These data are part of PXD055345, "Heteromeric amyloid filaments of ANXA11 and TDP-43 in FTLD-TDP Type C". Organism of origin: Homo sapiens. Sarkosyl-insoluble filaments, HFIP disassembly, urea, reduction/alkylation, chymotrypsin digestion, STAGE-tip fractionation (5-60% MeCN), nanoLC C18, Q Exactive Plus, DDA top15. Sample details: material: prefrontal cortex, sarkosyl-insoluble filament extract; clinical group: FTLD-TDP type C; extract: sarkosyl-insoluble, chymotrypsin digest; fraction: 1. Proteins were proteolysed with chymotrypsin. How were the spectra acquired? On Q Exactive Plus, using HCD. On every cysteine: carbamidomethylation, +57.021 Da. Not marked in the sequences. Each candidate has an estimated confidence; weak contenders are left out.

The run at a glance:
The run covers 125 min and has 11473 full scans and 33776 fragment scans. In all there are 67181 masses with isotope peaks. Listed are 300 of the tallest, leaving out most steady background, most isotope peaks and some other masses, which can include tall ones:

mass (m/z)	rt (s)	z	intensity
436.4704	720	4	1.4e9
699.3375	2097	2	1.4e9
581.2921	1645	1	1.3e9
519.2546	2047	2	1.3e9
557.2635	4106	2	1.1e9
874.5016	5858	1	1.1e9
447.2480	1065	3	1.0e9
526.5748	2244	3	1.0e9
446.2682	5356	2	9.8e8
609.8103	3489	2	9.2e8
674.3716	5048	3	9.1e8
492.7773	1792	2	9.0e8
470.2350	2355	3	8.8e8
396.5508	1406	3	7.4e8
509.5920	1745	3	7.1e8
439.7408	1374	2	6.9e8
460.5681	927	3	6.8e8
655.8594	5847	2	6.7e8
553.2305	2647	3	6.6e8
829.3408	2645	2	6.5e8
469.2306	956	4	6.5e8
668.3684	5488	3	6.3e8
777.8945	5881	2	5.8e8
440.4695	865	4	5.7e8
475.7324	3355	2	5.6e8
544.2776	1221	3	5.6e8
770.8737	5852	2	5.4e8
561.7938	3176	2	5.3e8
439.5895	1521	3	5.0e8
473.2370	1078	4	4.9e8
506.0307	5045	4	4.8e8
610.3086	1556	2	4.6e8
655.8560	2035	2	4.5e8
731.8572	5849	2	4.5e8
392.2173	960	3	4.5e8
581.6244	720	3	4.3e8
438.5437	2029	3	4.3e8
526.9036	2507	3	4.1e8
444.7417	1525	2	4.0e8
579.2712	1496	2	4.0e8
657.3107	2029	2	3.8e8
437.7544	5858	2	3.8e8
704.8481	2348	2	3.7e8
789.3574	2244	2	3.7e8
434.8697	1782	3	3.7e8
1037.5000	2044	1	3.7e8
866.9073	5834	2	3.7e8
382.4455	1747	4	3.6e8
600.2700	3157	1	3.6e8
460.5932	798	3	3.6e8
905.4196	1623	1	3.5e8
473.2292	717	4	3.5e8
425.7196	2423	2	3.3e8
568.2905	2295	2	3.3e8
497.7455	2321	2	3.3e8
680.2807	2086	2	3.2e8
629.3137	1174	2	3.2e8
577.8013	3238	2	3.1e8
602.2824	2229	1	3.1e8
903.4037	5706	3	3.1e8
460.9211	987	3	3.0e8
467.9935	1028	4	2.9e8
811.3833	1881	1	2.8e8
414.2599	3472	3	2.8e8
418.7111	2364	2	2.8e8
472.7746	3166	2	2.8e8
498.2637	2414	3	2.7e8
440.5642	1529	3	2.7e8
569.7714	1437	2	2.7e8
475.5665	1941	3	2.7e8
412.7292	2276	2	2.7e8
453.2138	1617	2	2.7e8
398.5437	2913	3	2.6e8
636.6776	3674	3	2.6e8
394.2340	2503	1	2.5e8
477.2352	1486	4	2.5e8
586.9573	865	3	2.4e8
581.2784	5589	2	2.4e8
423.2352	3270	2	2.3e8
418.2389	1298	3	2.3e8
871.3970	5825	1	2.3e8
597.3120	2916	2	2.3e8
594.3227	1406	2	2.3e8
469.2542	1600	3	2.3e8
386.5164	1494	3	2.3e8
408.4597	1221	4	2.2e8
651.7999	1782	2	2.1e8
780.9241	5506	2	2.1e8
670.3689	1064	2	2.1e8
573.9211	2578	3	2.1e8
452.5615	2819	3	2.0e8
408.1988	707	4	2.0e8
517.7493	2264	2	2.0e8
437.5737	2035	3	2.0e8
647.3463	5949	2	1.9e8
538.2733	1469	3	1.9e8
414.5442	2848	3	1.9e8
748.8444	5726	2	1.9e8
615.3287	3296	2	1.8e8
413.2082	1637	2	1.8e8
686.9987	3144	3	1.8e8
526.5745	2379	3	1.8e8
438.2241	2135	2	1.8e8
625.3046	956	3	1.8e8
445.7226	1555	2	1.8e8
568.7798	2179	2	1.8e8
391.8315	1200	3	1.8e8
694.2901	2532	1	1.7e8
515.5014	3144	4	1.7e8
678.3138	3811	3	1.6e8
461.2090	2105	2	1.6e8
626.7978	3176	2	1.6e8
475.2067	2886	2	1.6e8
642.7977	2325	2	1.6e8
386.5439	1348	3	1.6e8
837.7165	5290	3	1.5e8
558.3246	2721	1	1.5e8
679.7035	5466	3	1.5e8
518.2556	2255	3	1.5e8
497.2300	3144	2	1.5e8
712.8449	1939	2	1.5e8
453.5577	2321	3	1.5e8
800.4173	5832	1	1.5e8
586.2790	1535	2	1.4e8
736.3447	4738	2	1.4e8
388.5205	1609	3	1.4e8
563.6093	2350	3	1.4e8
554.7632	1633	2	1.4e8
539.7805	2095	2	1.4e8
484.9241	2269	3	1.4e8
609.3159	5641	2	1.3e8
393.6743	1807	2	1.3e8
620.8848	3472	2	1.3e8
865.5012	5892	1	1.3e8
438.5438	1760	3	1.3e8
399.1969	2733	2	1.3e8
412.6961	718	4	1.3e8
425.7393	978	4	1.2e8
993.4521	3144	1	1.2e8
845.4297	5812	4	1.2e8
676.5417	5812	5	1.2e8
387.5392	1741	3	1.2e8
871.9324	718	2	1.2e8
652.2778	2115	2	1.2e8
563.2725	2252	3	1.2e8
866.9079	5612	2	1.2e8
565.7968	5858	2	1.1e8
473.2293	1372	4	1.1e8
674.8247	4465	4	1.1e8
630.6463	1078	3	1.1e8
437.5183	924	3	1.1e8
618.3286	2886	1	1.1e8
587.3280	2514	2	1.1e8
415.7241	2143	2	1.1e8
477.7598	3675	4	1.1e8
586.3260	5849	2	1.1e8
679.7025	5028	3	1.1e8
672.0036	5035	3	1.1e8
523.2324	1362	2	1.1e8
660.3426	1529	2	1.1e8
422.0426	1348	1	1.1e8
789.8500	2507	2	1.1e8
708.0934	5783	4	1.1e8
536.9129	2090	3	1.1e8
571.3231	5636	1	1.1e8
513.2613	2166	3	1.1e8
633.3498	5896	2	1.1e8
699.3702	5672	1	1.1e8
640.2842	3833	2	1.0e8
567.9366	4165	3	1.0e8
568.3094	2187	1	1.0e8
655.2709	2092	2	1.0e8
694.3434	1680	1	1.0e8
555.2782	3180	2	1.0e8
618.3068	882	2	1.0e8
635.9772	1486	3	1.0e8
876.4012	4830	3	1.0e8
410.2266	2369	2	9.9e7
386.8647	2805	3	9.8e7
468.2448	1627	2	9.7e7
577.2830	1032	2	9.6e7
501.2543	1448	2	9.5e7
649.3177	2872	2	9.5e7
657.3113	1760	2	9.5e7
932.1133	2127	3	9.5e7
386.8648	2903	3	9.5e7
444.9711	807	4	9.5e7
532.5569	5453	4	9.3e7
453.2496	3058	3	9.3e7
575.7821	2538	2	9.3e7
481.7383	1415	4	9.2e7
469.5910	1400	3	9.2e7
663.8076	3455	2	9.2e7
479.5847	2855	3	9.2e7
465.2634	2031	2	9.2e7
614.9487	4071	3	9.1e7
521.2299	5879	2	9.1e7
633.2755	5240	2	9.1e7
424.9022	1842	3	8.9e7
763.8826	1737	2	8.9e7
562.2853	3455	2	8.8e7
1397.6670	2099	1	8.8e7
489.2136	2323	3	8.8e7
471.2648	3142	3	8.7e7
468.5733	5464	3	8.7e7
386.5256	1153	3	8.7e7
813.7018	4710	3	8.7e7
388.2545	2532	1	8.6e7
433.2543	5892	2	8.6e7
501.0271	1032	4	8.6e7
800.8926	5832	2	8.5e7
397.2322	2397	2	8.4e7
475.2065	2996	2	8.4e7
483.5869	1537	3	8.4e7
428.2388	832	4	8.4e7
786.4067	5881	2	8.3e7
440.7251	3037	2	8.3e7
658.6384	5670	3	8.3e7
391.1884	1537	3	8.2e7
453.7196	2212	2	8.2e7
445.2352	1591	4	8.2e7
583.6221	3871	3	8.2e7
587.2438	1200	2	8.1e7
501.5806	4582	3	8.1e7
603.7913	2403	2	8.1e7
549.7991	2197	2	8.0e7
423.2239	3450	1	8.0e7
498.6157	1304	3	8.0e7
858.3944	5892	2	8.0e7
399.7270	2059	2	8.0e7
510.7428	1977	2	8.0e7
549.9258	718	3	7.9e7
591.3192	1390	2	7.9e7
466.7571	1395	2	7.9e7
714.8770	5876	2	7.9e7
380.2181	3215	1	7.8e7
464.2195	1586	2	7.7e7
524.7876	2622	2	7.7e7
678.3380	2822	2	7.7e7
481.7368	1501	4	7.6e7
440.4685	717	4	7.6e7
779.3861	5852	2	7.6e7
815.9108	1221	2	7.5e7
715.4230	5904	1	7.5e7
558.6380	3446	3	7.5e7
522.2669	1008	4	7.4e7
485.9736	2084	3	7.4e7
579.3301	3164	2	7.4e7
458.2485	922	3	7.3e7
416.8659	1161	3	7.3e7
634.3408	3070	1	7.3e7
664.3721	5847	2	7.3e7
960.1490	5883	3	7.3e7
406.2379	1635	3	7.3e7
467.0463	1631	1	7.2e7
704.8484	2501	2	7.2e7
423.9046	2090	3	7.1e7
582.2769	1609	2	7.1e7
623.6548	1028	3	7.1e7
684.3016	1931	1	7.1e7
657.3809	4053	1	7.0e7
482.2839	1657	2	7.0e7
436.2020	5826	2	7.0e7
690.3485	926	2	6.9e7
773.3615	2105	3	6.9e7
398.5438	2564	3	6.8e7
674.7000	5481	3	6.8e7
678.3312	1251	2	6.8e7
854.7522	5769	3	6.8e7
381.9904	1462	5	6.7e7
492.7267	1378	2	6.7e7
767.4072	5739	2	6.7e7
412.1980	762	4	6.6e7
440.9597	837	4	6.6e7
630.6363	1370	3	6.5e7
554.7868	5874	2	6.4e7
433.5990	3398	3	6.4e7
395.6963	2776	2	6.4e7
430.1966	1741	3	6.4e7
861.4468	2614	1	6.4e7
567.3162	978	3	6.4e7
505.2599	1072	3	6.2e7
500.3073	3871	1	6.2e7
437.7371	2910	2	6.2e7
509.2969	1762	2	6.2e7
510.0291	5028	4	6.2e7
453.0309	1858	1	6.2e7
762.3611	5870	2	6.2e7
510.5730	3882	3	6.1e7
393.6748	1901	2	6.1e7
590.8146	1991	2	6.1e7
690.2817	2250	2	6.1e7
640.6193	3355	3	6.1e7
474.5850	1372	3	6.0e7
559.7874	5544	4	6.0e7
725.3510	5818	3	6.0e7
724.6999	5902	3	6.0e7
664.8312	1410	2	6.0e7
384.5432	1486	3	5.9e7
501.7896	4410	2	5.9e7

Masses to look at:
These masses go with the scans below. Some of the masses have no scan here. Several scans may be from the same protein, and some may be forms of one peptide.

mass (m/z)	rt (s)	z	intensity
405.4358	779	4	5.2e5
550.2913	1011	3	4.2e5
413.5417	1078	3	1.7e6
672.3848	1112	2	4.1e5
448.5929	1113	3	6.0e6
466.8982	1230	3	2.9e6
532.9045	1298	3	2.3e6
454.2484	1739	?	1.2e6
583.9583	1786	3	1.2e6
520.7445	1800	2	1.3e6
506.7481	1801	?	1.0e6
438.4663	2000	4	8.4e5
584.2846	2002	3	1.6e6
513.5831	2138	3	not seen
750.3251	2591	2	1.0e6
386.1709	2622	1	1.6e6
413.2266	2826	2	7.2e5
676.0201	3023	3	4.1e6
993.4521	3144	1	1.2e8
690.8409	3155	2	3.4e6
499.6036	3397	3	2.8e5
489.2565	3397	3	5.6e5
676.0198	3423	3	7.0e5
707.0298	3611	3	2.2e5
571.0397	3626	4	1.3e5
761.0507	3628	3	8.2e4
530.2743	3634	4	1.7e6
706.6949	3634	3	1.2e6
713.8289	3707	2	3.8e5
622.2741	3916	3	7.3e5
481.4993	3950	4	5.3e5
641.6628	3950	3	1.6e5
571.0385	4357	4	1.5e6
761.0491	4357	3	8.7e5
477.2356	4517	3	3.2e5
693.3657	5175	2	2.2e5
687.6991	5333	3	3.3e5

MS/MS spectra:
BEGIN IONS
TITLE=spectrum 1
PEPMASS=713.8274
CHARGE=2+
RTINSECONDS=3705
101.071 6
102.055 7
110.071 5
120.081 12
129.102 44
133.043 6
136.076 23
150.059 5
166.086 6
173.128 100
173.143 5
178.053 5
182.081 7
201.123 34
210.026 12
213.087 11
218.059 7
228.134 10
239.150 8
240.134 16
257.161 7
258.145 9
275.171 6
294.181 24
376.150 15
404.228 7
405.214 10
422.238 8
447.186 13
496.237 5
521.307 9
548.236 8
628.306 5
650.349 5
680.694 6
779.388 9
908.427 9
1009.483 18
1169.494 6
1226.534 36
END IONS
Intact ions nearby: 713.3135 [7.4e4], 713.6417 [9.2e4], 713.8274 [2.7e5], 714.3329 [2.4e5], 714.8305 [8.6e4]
Assigned peaks:
- y1, 166.09
- y2, 294.18
- y3, 422.24
- y4, 521.31
- y5, 650.35
- y6, 779.39
- y7, 908.43
- y8, 1009.48
- y10, 1226.53
- b2, 201.12
- b3, 258.15
- y3-H2O, 404.23
- y3-NH3, 405.21
- y8-H2O++, 496.24
- b3-H2O, 240.13
- a2, 173.13
- int. GC, 218.06
- int. VQ, 228.13
- int. QK, 257.16
- immonium Q, 101.07
- immonium E, 102.06
- immonium F, 120.08
- immonium C(cam), 133.04
Proposed sequence: SLGCTEEEVQKF (confidence 0.99)

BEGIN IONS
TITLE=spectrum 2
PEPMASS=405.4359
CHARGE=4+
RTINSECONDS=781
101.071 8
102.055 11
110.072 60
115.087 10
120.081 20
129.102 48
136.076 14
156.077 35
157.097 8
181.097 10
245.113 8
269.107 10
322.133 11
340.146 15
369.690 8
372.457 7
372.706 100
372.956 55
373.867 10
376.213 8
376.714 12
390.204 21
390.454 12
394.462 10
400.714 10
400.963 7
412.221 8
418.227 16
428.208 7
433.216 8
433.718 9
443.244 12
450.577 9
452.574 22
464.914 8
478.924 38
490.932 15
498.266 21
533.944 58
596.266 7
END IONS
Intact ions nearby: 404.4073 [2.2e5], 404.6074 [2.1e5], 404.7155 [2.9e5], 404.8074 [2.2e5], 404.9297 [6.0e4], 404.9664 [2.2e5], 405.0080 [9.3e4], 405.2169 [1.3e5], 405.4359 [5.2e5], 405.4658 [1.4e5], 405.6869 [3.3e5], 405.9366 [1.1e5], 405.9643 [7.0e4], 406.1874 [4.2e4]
Assigned peaks:
- y1, 156.08
- b2, 269.11
- b3, 340.15
- b6, 596.27
- b3-H2O, 322.13
- immonium Q, 101.07
- immonium E, 102.06
- immonium H, 110.07
Proposed sequence: HMAAQGDHVECVKH (confidence 0.40)

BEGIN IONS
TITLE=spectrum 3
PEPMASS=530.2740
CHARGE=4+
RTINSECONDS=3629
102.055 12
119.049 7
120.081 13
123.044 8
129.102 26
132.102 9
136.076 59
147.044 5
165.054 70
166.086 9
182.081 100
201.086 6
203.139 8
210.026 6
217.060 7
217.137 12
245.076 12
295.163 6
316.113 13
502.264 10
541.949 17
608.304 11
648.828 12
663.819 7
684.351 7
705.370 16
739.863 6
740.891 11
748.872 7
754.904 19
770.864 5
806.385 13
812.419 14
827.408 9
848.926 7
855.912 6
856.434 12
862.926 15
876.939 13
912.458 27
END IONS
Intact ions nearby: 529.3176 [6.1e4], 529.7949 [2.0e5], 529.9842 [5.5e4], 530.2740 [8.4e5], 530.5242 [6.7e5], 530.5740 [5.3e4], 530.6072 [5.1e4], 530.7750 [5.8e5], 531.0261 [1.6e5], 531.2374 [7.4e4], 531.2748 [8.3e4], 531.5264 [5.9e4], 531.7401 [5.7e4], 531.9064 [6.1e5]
Assigned peaks:
- y1, 182.08
- y2, 295.16
- b12++, 648.83
- b13++, 705.37
- b14++, 754.90
- b15++, 812.42
- b15+++, 541.95
- b16++, 876.94
- b17++, 912.46
- int. EA, 201.09
- int. DE, 245.08
- int. DEA, 316.11
- immonium E, 102.06
- immonium Y, 136.08
Proposed sequence: KGPAPRETKDTDIVDEAIY (confidence 0.90)

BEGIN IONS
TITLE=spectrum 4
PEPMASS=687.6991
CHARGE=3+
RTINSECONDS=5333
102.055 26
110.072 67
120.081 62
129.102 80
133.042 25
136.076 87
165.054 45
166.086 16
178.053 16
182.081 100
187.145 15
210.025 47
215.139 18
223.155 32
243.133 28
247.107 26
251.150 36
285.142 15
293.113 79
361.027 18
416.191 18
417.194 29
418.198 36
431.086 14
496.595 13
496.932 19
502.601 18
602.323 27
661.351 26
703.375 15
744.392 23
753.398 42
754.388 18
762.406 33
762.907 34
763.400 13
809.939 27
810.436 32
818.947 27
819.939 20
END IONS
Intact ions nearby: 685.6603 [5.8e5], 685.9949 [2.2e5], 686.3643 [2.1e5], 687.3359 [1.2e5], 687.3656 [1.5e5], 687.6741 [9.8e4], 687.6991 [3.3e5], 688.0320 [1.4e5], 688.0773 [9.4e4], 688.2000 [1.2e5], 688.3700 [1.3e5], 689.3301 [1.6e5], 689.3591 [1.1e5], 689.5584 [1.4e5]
Assigned peaks:
- y1, 182.08
- y7, 810.44
- b2, 251.15
- b12++, 661.35
- b14++, 762.41
- b15++, 818.95
- y2-H2O, 293.11
- b13-NH3++, 703.38
- b14-H2O++, 753.40
- b15-H2O++, 809.94
- a2, 223.16
- int. TL-CO, 187.15
- int. TL, 215.14
- int. LE, 243.13
- immonium E, 102.06
- immonium H, 110.07
- immonium Y, 136.08
- b14++ M+1, 762.91
Proposed sequence: HIAAKKNQMDIATTLLEY with an M+1 precursor (confidence 0.90)

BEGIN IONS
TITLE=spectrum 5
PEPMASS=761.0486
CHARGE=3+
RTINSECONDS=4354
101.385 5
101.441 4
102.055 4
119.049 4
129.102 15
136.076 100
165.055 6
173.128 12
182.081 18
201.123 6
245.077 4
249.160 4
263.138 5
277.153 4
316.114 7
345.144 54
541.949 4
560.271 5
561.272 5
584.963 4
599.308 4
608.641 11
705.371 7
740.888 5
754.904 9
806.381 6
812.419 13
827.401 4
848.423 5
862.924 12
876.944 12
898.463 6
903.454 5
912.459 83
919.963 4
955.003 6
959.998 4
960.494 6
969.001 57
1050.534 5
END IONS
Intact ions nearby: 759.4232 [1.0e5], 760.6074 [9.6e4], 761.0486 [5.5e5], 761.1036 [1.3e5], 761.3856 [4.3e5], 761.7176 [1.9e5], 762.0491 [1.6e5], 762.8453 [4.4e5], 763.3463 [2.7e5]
Against scan 3, the neutral mass is about 163.06 Da heavier. Recurring here: scan 3's b13++, b14++, b15++, b16++, b17++ and y1.
Assigned peaks:
- y1, 182.08
- y2, 345.14
- b13++, 705.37
- b14++, 754.90
- b15++, 812.42
- b16++, 876.94
- b17++, 912.46
- b18++, 969.00
- b19++, 1050.53
- b17-H2O++, 903.45
- b18-H2O++, 960.00
- b18-NH3++, 960.49
- int. DE, 245.08
- int. IY-CO, 249.16
- int. IY, 277.15
- int. DEA, 316.11
- immonium E, 102.06
- immonium Y, 136.08
Proposed sequence: KGPAPRETKDTDIVDEAIYY (confidence 0.90)

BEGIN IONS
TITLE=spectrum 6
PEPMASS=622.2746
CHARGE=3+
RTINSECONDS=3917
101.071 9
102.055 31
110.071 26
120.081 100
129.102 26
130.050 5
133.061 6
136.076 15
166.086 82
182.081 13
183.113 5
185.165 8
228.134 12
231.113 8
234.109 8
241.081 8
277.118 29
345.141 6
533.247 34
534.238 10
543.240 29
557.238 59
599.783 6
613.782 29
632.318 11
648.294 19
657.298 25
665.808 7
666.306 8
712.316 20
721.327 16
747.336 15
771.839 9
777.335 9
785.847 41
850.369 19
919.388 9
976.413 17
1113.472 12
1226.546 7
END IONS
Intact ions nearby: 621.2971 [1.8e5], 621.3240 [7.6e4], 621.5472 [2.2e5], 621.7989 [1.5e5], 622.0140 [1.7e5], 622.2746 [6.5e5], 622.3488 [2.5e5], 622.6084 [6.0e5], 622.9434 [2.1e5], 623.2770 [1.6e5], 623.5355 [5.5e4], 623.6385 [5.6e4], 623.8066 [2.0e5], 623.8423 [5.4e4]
Assigned peaks:
- y1, 166.09
- b4, 533.25
- b5, 632.32
- b6, 747.34
- b8, 919.39
- b9, 976.41
- b10, 1113.47
- b10++, 557.24
- b11, 1226.55
- b11++, 613.78
- b12++, 657.30
- b13++, 721.33
- b14++, 785.85
- b15++, 850.37
- y2-H2O, 277.12
- b12-H2O++, 648.29
- b13-H2O++, 712.32
- b14-NH3++, 777.34
- int. SQE, 345.14
- immonium Q, 101.07
- immonium E, 102.06
- immonium H, 110.07
- immonium F, 120.08
Proposed sequence: RNFDVDGDGHISQEEF (confidence 0.99)

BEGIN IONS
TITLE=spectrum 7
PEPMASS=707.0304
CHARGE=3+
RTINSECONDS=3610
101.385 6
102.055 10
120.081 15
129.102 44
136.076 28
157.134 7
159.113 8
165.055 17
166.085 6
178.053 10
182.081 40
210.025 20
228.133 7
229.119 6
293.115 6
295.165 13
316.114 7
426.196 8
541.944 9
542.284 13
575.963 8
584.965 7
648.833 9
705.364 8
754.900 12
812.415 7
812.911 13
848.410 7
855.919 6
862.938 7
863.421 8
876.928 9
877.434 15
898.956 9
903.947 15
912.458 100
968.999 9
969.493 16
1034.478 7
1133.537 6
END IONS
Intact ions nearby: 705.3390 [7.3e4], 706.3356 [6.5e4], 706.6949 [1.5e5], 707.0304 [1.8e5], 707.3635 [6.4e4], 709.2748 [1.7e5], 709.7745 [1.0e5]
Assigned peaks:
- y1, 182.08
- y2, 295.17
- b12++, 648.83
- b13++, 705.36
- b14++, 754.90
- b15++, 812.42
- b16++, 876.93
- b17++, 912.46
- b18++, 969.00
- b17-NH3++, 903.95
- int. DI, 229.12
- int. DEA, 316.11
- immonium E, 102.06
- immonium Y, 136.08
- b15++ M+1, 812.91
- b16++ M+1, 877.43
- b18++ M+1, 969.49
Proposed sequence: KGPAPRETKDTDIVDEAIY with an M+1 precursor (confidence 0.90)

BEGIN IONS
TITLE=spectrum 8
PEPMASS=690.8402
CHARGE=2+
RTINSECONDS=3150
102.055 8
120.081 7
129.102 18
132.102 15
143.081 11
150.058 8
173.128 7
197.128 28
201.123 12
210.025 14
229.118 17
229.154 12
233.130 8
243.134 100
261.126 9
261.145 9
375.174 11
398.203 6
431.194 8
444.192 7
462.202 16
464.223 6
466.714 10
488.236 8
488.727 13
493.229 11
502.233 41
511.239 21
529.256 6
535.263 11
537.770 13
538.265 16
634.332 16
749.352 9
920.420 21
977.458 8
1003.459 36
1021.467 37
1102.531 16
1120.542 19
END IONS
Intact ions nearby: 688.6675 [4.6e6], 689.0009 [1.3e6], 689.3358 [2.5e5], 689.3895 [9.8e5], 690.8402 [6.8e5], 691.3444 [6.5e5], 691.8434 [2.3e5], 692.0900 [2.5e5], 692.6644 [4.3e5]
Assigned peaks:
- y1, 132.10
- y2, 261.15
- b2, 143.08
- b5, 464.22
- b6, 535.26
- b7, 634.33
- b8, 749.35
- b10, 920.42
- b11, 1021.47
- b11++, 511.24
- b12, 1120.54
- y2-H2O, 243.13
- b11-H2O, 1003.46
- b11-H2O++, 502.23
- b12-H2O, 1102.53
- int. TV-CO, 173.13
- int. TV, 201.12
- int. VE, 229.12
- immonium E, 102.06
Proposed sequence: AASPHAVDGNTVEL (confidence 0.99)

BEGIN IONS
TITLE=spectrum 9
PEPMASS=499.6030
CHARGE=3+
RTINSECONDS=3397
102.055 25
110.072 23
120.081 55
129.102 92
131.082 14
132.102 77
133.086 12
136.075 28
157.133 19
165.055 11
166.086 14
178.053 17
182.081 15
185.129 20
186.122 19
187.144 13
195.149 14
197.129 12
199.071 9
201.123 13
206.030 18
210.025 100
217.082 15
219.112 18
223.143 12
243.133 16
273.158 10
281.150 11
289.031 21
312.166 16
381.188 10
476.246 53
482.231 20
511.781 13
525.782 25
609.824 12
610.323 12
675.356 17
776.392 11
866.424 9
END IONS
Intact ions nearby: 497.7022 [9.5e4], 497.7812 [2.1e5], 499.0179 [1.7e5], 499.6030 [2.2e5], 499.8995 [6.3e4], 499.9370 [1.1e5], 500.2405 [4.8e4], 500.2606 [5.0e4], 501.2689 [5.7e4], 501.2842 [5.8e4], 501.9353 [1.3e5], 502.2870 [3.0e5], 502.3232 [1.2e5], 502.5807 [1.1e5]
Assigned peaks:
- y1, 132.10
- y6, 675.36
- b2, 185.13
- b9++, 476.25
- b10++, 525.78
- y2-H2O, 243.13
- b12-H2O++, 609.82
- b12-NH3++, 610.32
- a2, 157.13
- immonium E, 102.06
- immonium H, 110.07
Proposed sequence: LASKEGHVEVVSEL (confidence 0.90)

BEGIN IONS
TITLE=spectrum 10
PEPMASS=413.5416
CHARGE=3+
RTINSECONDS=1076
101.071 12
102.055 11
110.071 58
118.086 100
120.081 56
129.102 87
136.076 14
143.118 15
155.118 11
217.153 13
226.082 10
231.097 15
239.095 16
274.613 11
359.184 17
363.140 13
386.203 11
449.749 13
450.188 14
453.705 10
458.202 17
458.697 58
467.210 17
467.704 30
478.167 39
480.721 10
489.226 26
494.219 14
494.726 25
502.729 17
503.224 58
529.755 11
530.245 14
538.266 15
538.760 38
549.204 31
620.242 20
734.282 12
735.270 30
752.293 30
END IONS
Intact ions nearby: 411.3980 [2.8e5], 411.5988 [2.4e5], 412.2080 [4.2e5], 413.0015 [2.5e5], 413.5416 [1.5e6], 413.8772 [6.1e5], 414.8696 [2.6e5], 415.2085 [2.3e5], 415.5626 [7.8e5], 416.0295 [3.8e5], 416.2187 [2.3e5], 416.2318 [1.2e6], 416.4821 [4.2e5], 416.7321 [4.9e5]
Assigned peaks:
- y1, 118.09
- y2, 217.15
- b7, 752.29
- b2-NH3, 226.08
- b3-NH3, 363.14
- b4-NH3, 478.17
- b4-H2O++, 239.10
- b5-NH3, 549.20
- b5-H2O++, 274.61
- b6-NH3, 620.24
- b7-H2O, 734.28
- b7-NH3, 735.27
- b9-H2O++, 467.21
- b9-NH3++, 467.70
- b10-H2O++, 502.73
- b10-NH3++, 503.22
- a1, 101.07
- int. AADK, 386.20
- immonium H, 110.07
Proposed sequence: QNHDAADKAAVV (confidence 0.90)

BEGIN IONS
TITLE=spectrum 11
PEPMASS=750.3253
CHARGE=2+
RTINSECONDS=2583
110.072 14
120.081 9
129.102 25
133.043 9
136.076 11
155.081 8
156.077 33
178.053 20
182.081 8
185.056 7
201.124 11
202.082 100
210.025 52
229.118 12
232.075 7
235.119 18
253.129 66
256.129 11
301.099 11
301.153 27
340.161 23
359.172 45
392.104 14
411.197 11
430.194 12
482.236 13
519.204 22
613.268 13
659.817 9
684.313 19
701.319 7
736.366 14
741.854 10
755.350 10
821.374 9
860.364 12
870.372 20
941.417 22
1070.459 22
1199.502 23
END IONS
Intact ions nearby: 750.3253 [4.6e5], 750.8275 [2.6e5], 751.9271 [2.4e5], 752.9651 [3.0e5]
Assigned peaks:
- y1, 156.08
- y2, 253.13
- y3, 340.16
- y4, 411.20
- y5, 482.24
- y7, 684.31
- y8, 755.35
- y9, 870.37
- y10, 941.42
- y11, 1070.46
- y12, 1199.50
- b2, 202.08
- b3, 301.15
- b4, 430.19
- y2-H2O, 235.12
- b2-NH3, 185.06
- int. VE-CO, 201.12
- int. VE, 229.12
- int. ASP, 256.13
- immonium H, 110.07
Proposed sequence: SNVEEADAAMAASPH (confidence 0.99)

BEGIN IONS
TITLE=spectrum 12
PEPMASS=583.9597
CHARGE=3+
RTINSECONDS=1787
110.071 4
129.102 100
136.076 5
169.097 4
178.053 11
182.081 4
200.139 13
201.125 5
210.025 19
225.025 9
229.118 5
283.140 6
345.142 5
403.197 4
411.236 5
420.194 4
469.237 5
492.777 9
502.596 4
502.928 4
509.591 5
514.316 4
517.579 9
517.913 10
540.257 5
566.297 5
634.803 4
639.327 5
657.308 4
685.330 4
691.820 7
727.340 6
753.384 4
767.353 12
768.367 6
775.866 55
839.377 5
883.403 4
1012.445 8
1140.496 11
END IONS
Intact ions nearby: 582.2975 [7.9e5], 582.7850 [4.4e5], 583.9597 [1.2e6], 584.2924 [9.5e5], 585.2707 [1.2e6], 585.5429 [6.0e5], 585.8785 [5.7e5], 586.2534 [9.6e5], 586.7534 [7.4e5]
Assigned peaks:
- y1, 182.08
- y4, 540.26
- y5, 639.33
- y6, 768.37
- y7, 883.40
- y8, 1012.45
- y9, 1140.50
- y10++, 634.80
- y11++, 691.82
- y12++, 727.34
- y13++, 775.87
- y13+++, 517.58
- b2, 200.14
- y13-NH3++, 767.35
- int. PAN, 283.14
- int. KPAN, 411.24
- immonium Y, 136.08
- y13+++ M+1, 517.91
Proposed sequence: AKPANKQEDEVMRAY (confidence 0.99)

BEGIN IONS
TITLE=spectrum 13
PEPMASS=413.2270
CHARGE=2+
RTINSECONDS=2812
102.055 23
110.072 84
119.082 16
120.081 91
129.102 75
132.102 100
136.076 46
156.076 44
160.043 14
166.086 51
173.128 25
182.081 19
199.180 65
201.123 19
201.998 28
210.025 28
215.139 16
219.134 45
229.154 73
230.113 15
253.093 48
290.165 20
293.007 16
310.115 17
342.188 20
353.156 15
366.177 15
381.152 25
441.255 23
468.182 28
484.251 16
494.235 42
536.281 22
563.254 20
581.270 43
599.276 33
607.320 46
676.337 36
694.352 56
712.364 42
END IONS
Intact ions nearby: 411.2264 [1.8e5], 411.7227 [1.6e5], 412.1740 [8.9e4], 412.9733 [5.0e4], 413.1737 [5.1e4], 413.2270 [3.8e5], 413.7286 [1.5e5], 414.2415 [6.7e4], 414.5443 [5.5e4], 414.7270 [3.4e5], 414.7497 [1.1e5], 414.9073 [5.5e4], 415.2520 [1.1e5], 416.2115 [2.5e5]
Assigned peaks:
- y1, 132.10
- y2, 219.13
- y5, 484.25
- y6, 599.28
- y7, 712.36
- b5, 536.28
- b6, 607.32
- b7, 694.35
- y2-H2O, 201.12
- y6-H2O, 581.27
- b7-H2O, 676.34
- a2, 199.18
- int. DH, 253.09
- int. DHG, 310.12
- int. HGAS, 353.16
- int. LDH, 366.18
- int. DHGA, 381.15
- immonium H, 110.07
Proposed sequence: LLDHGASL (confidence 0.99)

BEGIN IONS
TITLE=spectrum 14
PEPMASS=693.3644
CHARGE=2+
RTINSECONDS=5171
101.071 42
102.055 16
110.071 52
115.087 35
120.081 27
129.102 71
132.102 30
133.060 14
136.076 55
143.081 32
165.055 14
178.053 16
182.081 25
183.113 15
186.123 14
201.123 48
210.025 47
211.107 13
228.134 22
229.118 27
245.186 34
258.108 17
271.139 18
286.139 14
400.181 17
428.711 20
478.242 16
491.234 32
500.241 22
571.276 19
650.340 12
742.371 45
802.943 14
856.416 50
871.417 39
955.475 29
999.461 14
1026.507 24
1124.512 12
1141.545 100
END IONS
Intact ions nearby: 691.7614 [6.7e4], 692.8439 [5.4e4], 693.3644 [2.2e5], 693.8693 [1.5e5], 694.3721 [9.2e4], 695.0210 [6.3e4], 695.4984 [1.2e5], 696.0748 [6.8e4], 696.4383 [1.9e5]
Assigned peaks:
- y1, 132.10
- y2, 245.19
- b2, 143.08
- b3, 271.14
- b4, 400.18
- b7, 742.37
- b8, 856.42
- b8++, 428.71
- b9, 955.48
- b9++, 478.24
- b11, 1141.55
- b11++, 571.28
- b11-NH3, 1124.51
- a2, 115.09
- int. DI-CO, 201.12
- int. DI, 229.12
- int. QE, 258.11
- int. VAD, 286.14
- immonium Q, 101.07
- immonium E, 102.06
Proposed sequence: AAQEDKVNVADIL (confidence 0.99)

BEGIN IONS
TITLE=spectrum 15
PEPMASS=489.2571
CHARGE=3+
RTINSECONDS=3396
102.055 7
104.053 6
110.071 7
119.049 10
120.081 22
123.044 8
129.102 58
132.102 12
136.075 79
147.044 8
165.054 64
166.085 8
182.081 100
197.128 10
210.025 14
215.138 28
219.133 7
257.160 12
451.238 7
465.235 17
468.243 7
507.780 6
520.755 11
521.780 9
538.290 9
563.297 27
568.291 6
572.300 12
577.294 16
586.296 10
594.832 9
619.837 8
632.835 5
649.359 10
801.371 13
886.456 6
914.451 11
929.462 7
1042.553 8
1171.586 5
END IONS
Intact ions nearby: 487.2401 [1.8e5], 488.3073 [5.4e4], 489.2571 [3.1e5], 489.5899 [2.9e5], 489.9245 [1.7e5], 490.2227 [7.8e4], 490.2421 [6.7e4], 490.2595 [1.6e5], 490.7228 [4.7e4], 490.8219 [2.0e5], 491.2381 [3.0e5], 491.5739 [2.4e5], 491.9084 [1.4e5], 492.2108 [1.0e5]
Assigned peaks:
- y1, 182.08
- b7, 801.37
- b10, 1171.59
- b10++, 586.30
- b4-H2O, 468.24
- b9-H2O++, 520.76
- b10-H2O++, 577.29
- a1, 102.06
- a2, 215.14
- immonium Y, 136.08
Proposed sequence: EIKN[Deamidated]EADRTLIY (confidence 0.60)

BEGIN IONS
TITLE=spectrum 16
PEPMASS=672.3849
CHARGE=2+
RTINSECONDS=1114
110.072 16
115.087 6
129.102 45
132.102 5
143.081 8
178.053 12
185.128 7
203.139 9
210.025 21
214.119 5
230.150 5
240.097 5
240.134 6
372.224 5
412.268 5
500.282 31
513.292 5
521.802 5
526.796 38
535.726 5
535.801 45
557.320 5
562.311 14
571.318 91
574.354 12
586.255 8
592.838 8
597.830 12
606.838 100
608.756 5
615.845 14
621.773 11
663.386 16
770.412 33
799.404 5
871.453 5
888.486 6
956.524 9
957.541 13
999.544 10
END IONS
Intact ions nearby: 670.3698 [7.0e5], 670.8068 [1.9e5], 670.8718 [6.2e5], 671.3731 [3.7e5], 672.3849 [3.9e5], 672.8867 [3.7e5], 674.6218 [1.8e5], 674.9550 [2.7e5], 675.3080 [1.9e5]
Assigned peaks:
- y1, 132.10
- y2, 203.14
- y6, 574.35
- y12++, 615.85
- b2, 185.13
- b4, 412.27
- b7, 770.41
- b8, 871.45
- b9, 999.54
- b9++, 500.28
- b10++, 535.80
- b11++, 571.32
- b12++, 606.84
- y6-NH3, 557.32
- b10-H2O++, 526.80
- b11-H2O++, 562.31
- b12-H2O++, 597.83
- p-H2O++, 663.39
- int. AA-CO, 115.09
- int. AA, 143.08
- int. AAA, 214.12
- int. TK, 230.15
- int. TKAA, 372.22
Proposed sequence: IAARKDDTKAAAL (confidence 0.99)

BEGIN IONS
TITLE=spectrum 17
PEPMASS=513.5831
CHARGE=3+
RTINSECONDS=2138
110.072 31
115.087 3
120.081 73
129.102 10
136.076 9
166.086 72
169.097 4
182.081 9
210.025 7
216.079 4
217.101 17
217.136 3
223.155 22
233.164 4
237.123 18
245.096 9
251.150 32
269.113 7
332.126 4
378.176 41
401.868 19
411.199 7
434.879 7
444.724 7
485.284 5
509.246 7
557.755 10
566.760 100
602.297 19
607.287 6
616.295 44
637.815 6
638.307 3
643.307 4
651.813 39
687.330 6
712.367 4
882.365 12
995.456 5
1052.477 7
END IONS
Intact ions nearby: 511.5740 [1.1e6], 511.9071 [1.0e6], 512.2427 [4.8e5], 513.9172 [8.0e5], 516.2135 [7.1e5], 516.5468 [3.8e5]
Assigned peaks:
- y1, 166.09
- y2, 237.12
- b2, 251.15
- b8++, 444.72
- b9++, 509.25
- b10++, 566.76
- b11++, 616.30
- b12++, 651.81
- b13++, 687.33
- b10-H2O++, 557.76
- b11-H2O++, 607.29
- a2, 223.16
- immonium H, 110.07
- immonium F, 120.08
Proposed sequence: HLSAREGHEDVAAF (confidence 0.99)

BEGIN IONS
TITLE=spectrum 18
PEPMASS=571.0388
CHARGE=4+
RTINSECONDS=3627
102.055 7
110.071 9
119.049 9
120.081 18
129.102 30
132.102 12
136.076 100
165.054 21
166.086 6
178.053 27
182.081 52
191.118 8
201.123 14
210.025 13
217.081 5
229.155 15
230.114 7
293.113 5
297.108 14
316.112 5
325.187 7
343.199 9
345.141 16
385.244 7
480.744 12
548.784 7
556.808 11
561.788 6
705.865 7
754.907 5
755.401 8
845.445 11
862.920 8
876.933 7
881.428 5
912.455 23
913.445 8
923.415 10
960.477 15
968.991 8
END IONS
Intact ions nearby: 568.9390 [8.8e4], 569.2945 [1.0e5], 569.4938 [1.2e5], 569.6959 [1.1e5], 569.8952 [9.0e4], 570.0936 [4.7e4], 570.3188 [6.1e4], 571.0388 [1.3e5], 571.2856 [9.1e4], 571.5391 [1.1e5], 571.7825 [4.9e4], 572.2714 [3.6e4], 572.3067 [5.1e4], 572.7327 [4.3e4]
The same neutral mass as scan 5, at another charge, but 12 min earlier. Shared peaks include scan 5's b14++, b16++, b17++, b18++, y1 and y2.
Assigned peaks:
- y1, 182.08
- y2, 345.14
- b14++, 754.91
- b16++, 876.93
- b17++, 912.46
- b18++, 968.99
- b18-NH3++, 960.48
- int. DEA, 316.11
- immonium E, 102.06
- immonium Y, 136.08
Proposed sequence: KGPAPRETKDTDIVDEAIYY (confidence 0.90)

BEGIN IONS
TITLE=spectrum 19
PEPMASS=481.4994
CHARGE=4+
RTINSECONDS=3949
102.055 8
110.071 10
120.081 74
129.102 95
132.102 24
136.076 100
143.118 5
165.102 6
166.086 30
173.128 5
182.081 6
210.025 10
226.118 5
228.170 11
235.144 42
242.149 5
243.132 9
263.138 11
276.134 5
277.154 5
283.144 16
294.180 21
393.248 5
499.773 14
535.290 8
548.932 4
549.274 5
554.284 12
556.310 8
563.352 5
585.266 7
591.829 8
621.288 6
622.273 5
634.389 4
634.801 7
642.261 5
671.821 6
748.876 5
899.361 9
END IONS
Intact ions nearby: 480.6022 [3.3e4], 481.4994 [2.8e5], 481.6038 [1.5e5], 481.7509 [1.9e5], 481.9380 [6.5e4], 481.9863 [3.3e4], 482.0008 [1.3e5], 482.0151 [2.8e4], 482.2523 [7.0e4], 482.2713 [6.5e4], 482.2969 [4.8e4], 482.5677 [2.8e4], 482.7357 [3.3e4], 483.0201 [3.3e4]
Assigned peaks:
- y1, 166.09
- y2, 294.18
- y3, 393.25
- y5, 563.35
- y6, 634.39
- y15+++, 554.28
- b2, 263.14
- y2-NH3, 277.15
- y14-NH3++, 748.88
- a2, 235.14
- int. VK, 228.17
- int. AAV, 242.15
- int. FQ, 276.13
- immonium H, 110.07
- immonium F, 120.08
- immonium Y, 136.08
Proposed sequence: VYFQNHDAADKAAVVKF (confidence 0.90)

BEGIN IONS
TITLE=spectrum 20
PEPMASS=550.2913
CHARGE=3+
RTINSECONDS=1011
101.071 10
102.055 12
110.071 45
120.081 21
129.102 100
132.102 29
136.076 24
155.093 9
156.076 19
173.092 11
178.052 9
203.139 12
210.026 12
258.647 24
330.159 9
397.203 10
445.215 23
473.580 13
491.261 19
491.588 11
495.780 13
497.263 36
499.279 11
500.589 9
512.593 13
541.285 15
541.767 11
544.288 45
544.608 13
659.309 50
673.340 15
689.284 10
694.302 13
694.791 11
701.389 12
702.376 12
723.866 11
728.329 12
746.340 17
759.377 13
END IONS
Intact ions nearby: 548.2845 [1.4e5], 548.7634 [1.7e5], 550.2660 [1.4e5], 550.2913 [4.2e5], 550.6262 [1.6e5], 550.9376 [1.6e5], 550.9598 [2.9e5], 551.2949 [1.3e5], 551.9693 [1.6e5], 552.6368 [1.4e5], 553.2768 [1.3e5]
Assigned peaks:
- y1, 132.10
- y2, 203.14
- y10++, 495.78
- b5, 445.22
- b6, 544.29
- b7, 659.31
- b7++, 330.16
- b8, 746.34
- b14++, 673.34
- b15++, 723.87
- b16++, 759.38
- b8-H2O, 728.33
- p-NH3+++, 544.61
Proposed sequence: GRGSSVDSATKKGNTAL (confidence 0.90)

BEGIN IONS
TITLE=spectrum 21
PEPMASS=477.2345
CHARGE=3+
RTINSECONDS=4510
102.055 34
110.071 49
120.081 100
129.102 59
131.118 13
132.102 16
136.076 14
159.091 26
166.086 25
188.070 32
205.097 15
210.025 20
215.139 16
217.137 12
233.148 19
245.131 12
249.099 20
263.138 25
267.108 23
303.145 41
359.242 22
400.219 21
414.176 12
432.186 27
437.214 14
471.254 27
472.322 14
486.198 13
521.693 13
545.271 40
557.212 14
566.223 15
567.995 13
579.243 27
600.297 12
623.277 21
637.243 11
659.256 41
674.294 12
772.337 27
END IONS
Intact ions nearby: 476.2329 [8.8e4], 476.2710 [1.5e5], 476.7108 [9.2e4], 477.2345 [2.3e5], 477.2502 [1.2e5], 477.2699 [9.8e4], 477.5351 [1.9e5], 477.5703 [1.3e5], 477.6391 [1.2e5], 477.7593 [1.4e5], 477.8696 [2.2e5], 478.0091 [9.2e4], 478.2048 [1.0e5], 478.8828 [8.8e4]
Assigned peaks:
- y1, 166.09
- y2, 303.15
- y3, 432.19
- y4, 545.27
- b4, 400.22
- b5, 471.25
- b6, 600.30
- b8, 772.34
- y3-H2O, 414.18
- immonium E, 102.06
- immonium H, 110.07
- immonium F, 120.08
Proposed sequence: KGDVAEGDLIEHF (confidence 0.99)

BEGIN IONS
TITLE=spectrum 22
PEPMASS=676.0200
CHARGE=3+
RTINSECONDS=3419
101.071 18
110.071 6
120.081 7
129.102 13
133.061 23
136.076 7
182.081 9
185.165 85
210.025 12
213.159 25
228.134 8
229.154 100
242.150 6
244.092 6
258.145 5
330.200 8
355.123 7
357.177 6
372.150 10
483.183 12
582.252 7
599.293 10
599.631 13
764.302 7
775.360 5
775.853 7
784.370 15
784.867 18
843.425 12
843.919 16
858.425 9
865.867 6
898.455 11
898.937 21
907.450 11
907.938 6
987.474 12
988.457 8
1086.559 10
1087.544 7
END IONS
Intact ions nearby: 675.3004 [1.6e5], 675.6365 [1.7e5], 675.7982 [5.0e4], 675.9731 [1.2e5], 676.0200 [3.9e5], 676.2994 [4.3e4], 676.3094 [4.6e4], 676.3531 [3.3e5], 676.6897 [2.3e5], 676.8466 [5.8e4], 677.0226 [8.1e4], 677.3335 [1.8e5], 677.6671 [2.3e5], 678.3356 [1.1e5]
Assigned peaks:
- y2, 229.15
- y3, 330.20
- y10, 1086.56
- y16++, 843.43
- y17++, 907.45
- b2, 213.16
- y17-H2O++, 898.46
- y17-NH3++, 898.94
- a2, 185.17
- int. VQ, 228.13
- int. QD, 244.09
- int. QVE, 357.18
- int. QDGA, 372.15
- immonium Q, 101.07
Proposed sequence: LVQDGAQVEAKAKDDQTPL (confidence 0.90)

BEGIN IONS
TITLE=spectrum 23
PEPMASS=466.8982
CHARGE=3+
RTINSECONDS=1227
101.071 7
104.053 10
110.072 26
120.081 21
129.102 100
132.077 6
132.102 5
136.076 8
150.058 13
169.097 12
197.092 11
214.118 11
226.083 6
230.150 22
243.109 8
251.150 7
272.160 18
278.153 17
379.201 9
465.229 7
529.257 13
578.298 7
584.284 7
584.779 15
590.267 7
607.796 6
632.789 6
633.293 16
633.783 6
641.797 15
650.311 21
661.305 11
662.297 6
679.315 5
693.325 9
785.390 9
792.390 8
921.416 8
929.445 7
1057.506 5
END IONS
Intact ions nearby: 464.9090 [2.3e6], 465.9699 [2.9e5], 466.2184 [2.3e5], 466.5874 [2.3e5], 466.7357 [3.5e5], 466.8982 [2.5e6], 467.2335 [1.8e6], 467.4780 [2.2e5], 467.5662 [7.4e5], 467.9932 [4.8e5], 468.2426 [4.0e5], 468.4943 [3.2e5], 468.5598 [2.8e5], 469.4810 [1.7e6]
Assigned peaks:
- y1, 150.06
- y2, 278.15
- y3, 379.20
- y5, 578.30
- y6, 693.33
- y7, 792.39
- y8, 929.45
- y8++, 465.23
- y10, 1057.51
- y10++, 529.26
- y12++, 650.31
- b2, 214.12
- y11-H2O++, 584.28
- y11-NH3++, 584.78
- y12-NH3++, 641.80
- b2-NH3, 197.09
- b6-NH3, 590.27
- int. TK, 230.15
- int. NQ, 243.11
- immonium Q, 101.07
- immonium M, 104.05
- immonium H, 110.07
Proposed sequence: VNQGAHVDAQTKM (confidence 0.99)

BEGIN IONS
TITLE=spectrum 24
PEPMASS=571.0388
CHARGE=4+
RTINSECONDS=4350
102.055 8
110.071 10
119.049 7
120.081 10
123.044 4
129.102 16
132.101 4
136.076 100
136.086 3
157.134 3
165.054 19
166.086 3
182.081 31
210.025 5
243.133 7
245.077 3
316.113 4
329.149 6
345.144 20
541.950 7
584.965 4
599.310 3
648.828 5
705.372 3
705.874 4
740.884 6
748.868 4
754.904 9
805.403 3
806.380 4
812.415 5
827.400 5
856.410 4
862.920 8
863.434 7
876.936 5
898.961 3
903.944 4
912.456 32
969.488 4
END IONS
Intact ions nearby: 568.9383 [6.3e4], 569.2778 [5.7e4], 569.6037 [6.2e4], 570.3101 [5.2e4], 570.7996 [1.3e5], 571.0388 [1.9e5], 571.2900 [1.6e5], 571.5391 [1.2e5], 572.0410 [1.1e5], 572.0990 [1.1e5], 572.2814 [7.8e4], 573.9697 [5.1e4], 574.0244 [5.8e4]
Same precursor as scan 18, but 12 min later. The peaks in common include that scan's b14++, b16++, b17++, y1 and y2.
Assigned peaks:
- y1, 182.08
- y2, 345.14
- b12++, 648.83
- b13++, 705.37
- b14++, 754.90
- b15++, 812.42
- b15+++, 541.95
- b16++, 876.94
- b16+++, 584.97
- b17++, 912.46
- b17-NH3++, 903.94
- int. DE, 245.08
- int. DEA, 316.11
- immonium E, 102.06
- immonium Y, 136.08
- b13++ M+1, 705.87
Proposed sequence: KGPAPRETKDTDIVDEAIYY (confidence 0.90)

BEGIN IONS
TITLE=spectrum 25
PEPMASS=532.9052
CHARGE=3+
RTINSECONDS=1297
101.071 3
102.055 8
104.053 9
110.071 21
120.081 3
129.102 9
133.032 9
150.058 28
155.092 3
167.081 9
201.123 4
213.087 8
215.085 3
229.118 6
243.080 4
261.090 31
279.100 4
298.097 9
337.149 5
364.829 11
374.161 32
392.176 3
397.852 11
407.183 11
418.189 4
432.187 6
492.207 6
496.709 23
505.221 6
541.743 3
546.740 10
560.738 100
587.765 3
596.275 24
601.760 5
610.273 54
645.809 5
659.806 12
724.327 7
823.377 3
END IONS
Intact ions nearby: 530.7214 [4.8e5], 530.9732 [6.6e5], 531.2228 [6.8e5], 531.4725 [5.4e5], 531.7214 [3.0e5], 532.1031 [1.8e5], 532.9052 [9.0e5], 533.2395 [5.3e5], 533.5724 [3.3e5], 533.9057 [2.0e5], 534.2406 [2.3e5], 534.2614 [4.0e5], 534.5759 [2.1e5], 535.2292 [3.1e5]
Assigned peaks:
- y1, 150.06
- y2, 279.10
- b2, 298.10
- b8++, 432.19
- b9++, 496.71
- b10++, 560.74
- b11++, 610.27
- b12++, 659.81
- b13++, 724.33
- y2-H2O, 261.09
- b11-NH3++, 601.76
- int. VE-CO, 201.12
- int. VE, 229.12
- immonium Q, 101.07
- immonium E, 102.06
- immonium M, 104.05
- immonium H, 110.07
Proposed sequence: HCGARSGHEQVVEM (confidence 0.99)

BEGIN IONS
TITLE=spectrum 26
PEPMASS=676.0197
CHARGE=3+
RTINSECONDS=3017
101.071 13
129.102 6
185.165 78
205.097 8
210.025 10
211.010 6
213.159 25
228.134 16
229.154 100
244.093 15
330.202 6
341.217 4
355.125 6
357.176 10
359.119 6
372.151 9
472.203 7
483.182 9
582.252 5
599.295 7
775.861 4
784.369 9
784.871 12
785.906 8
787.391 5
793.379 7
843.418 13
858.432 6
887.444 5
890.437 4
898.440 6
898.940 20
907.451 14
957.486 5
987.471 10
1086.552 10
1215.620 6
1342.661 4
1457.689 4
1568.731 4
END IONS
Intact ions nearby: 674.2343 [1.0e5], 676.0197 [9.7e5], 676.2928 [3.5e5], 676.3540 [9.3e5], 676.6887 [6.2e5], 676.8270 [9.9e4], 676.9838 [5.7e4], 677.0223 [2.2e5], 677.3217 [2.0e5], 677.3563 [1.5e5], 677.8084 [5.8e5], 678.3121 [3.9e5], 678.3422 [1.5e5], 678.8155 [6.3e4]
The same precursor as scan 22, but 7 min earlier. Recurring here: scan 22's b2, y2, y3, y16++ and y17++.
Assigned peaks:
- y2, 229.15
- y3, 330.20
- y8, 887.44
- y11, 1215.62
- y15++, 785.91
- y16++, 843.42
- y17++, 907.45
- b2, 213.16
- b3, 341.22
- y17-H2O++, 898.44
- y17-NH3++, 898.94
- b17-H2O++, 890.44
- a2, 185.17
- int. VQ, 228.13
- int. QD, 244.09
- int. QVE, 357.18
- int. DDQ, 359.12
- int. QDGA, 372.15
- immonium Q, 101.07
Proposed sequence: LVQDGAQVEAKAKDDQTPL (confidence 0.90)

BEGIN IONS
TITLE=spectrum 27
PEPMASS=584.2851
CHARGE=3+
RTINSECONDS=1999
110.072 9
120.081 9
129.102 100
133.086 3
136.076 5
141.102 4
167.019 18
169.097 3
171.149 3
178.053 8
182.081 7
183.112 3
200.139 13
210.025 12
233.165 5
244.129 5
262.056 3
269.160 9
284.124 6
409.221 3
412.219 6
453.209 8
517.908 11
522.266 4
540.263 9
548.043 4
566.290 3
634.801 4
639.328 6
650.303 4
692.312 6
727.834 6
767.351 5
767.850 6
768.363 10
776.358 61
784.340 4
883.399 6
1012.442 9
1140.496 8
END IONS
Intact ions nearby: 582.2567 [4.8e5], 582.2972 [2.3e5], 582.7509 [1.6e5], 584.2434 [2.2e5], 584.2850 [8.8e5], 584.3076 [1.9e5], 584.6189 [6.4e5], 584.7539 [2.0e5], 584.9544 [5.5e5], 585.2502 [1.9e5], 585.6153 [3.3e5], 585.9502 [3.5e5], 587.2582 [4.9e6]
Against scan 12, this peptide measures about 0.98 Da heavier. Recurring here: scan 12's y1, y4, y5, y6, y7, y8, y9 and y10++. Shifted by that mass, divided by the ion's charge: that scan's y11++ to 692.31, y12++ to 727.83, y13++ to 776.36, y13+++ to 517.91.
Assigned peaks:
- y1, 182.08
- y3, 409.22
- y4, 540.26
- y5, 639.33
- y6, 768.36
- y7, 883.40
- y8, 1012.44
- y9, 1140.50
- y10++, 634.80
- y11++, 692.31
- y12++, 727.83
- y13++, 776.36
- y13+++, 517.91
- b2, 200.14
- y13-H2O++, 767.35
- y13-NH3++, 767.85
- b2-NH3, 183.11
- int. PA-CO, 141.10
- int. PA, 169.10
- int. N[Deamidated]K, 244.13
- int. PAN[Deamidated], 284.12
- int. KPAN[Deamidated], 412.22
- immonium Y, 136.08
Proposed sequence: AKPAN[Deamidated]KQEDEVMRAY (confidence 0.98)

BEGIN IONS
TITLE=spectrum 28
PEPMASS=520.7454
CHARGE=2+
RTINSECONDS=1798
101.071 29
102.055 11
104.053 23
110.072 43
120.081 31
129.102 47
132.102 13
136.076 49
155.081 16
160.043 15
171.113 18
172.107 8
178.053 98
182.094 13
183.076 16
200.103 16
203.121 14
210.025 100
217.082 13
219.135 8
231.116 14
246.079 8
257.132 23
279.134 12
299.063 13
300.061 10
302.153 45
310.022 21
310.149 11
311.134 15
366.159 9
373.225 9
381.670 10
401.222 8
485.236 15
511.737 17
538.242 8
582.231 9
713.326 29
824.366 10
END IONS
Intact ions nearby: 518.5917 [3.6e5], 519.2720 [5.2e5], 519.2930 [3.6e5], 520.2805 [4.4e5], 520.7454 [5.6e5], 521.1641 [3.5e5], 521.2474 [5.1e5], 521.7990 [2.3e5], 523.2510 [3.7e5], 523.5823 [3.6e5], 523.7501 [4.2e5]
Assigned peaks:
- y1, 132.10
- y4, 485.24
- y6, 713.33
- b2, 200.10
- y7-NH3, 824.37
- b2-H2O, 182.09
- b2-NH3, 183.08
- b3-H2O, 310.15
- b3-NH3, 311.13
- b5-H2O, 538.24
- b7-H2O++, 381.67
- a1, 101.07
- a2, 172.11
- p-H2O++, 511.74
- int. PMH, 366.16
- int. PMHSE, 582.23
- immonium E, 102.06
- immonium M, 104.05
- immonium H, 110.07
Proposed sequence: QAQPMHSEL (confidence 0.90)

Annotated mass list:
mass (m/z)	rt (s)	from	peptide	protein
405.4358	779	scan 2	HMAAQGDHVECVKH (only a guess)	ANK2, if the peptide is right
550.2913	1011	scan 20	GRGSSVDSATKKGNTAL	ANK2
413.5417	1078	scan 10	QNHDAADKAAVV	HNRNPA0
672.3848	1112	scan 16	IAARKDDTKAAAL	ANK3
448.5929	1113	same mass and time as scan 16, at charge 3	IAARKDDTKAAAL	ANK3
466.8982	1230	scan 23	VNQGAHVDAQTKM	ANK3
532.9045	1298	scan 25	HCGARSGHEQVVEM	ANK3
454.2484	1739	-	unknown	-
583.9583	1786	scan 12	AKPANKQEDEVMRAY	ARPC3
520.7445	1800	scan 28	QAQPMHSEL	ANK2
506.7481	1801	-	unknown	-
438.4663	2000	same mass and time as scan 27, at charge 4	AKPAN[Deamidated]KQEDEVMRAY	ARPC3
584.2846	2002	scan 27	AKPAN[Deamidated]KQEDEVMRAY	ARPC3
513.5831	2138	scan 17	HLSAREGHEDVAAF	ANK3
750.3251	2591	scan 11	SNVEEADAAMAASPH	HNRNPA0
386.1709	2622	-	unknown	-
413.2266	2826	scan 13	LLDHGASL	ANK3
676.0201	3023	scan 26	LVQDGAQVEAKAKDDQTPL	ANK3
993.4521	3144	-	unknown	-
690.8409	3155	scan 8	AASPHAVDGNTVEL	HNRNPA0
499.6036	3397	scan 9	LASKEGHVEVVSEL	ANK3
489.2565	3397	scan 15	EIKN[Deamidated]EADRTLIY (uncertain)	ARPC3, if the peptide is right
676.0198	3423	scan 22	LVQDGAQVEAKAKDDQTPL	ANK3
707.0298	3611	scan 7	KGPAPRETKDTDIVDEAIY with an M+1 precursor	ARPC3
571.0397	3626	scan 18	KGPAPRETKDTDIVDEAIYY	ARPC3
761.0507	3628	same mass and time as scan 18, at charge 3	KGPAPRETKDTDIVDEAIYY	ARPC3
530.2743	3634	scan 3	KGPAPRETKDTDIVDEAIY	ARPC3
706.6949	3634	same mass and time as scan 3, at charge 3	KGPAPRETKDTDIVDEAIY	ARPC3
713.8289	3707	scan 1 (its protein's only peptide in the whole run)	SLGCTEEEVQKF	MTERF1 (rests on one peptide)
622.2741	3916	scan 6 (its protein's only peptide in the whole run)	RNFDVDGDGHISQEEF	RASGRP2 (rests on one peptide)
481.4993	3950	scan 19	VYFQNHDAADKAAVVKF	HNRNPA0
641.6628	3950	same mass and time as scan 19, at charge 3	VYFQNHDAADKAAVVKF	HNRNPA0
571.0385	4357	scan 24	KGPAPRETKDTDIVDEAIYY	ARPC3
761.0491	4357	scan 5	KGPAPRETKDTDIVDEAIYY	ARPC3
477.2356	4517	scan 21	KGDVAEGDLIEHF	HNRNPA0
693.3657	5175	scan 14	AAQEDKVNVADIL	ANK2
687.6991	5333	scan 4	HIAAKKNQMDIATTLLEY with an M+1 precursor	ANK3

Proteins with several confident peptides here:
- Scans 3, 5, 7, 12, 18, 24 and 27: 3 peptides of Actin-related protein 2/3 complex subunit 3 (ARPC3, O15145). These scans cover residues 29-48 and 118-132 of its 178 residues. Scan 15 may belong here too.
- Scans 4, 9, 13, 16, 17, 22, 23, 25 and 26: 8 peptides of Ankyrin-3 (ANK3, Q12955). These scans cover residues 80-93, 208-220, 306-319, 485-503, 537-558, 636-653 and 717-729 of its 4377 residues.
- Scans 8, 10, 11, 19 and 21: 5 peptides of Heterogeneous nuclear ribonucleoprotein A0 (HNRNPA0, Q13151). These scans cover residues 56-79, 106-118 and 144-160 of its 305 residues.
- Scans 14, 20 and 28: 3 peptides of Ankyrin-2 (ANK2, Q01484). These scans cover residues 85-101, 702-714 and 1197-1205 of its 3957 residues. Scan 2 may belong here too.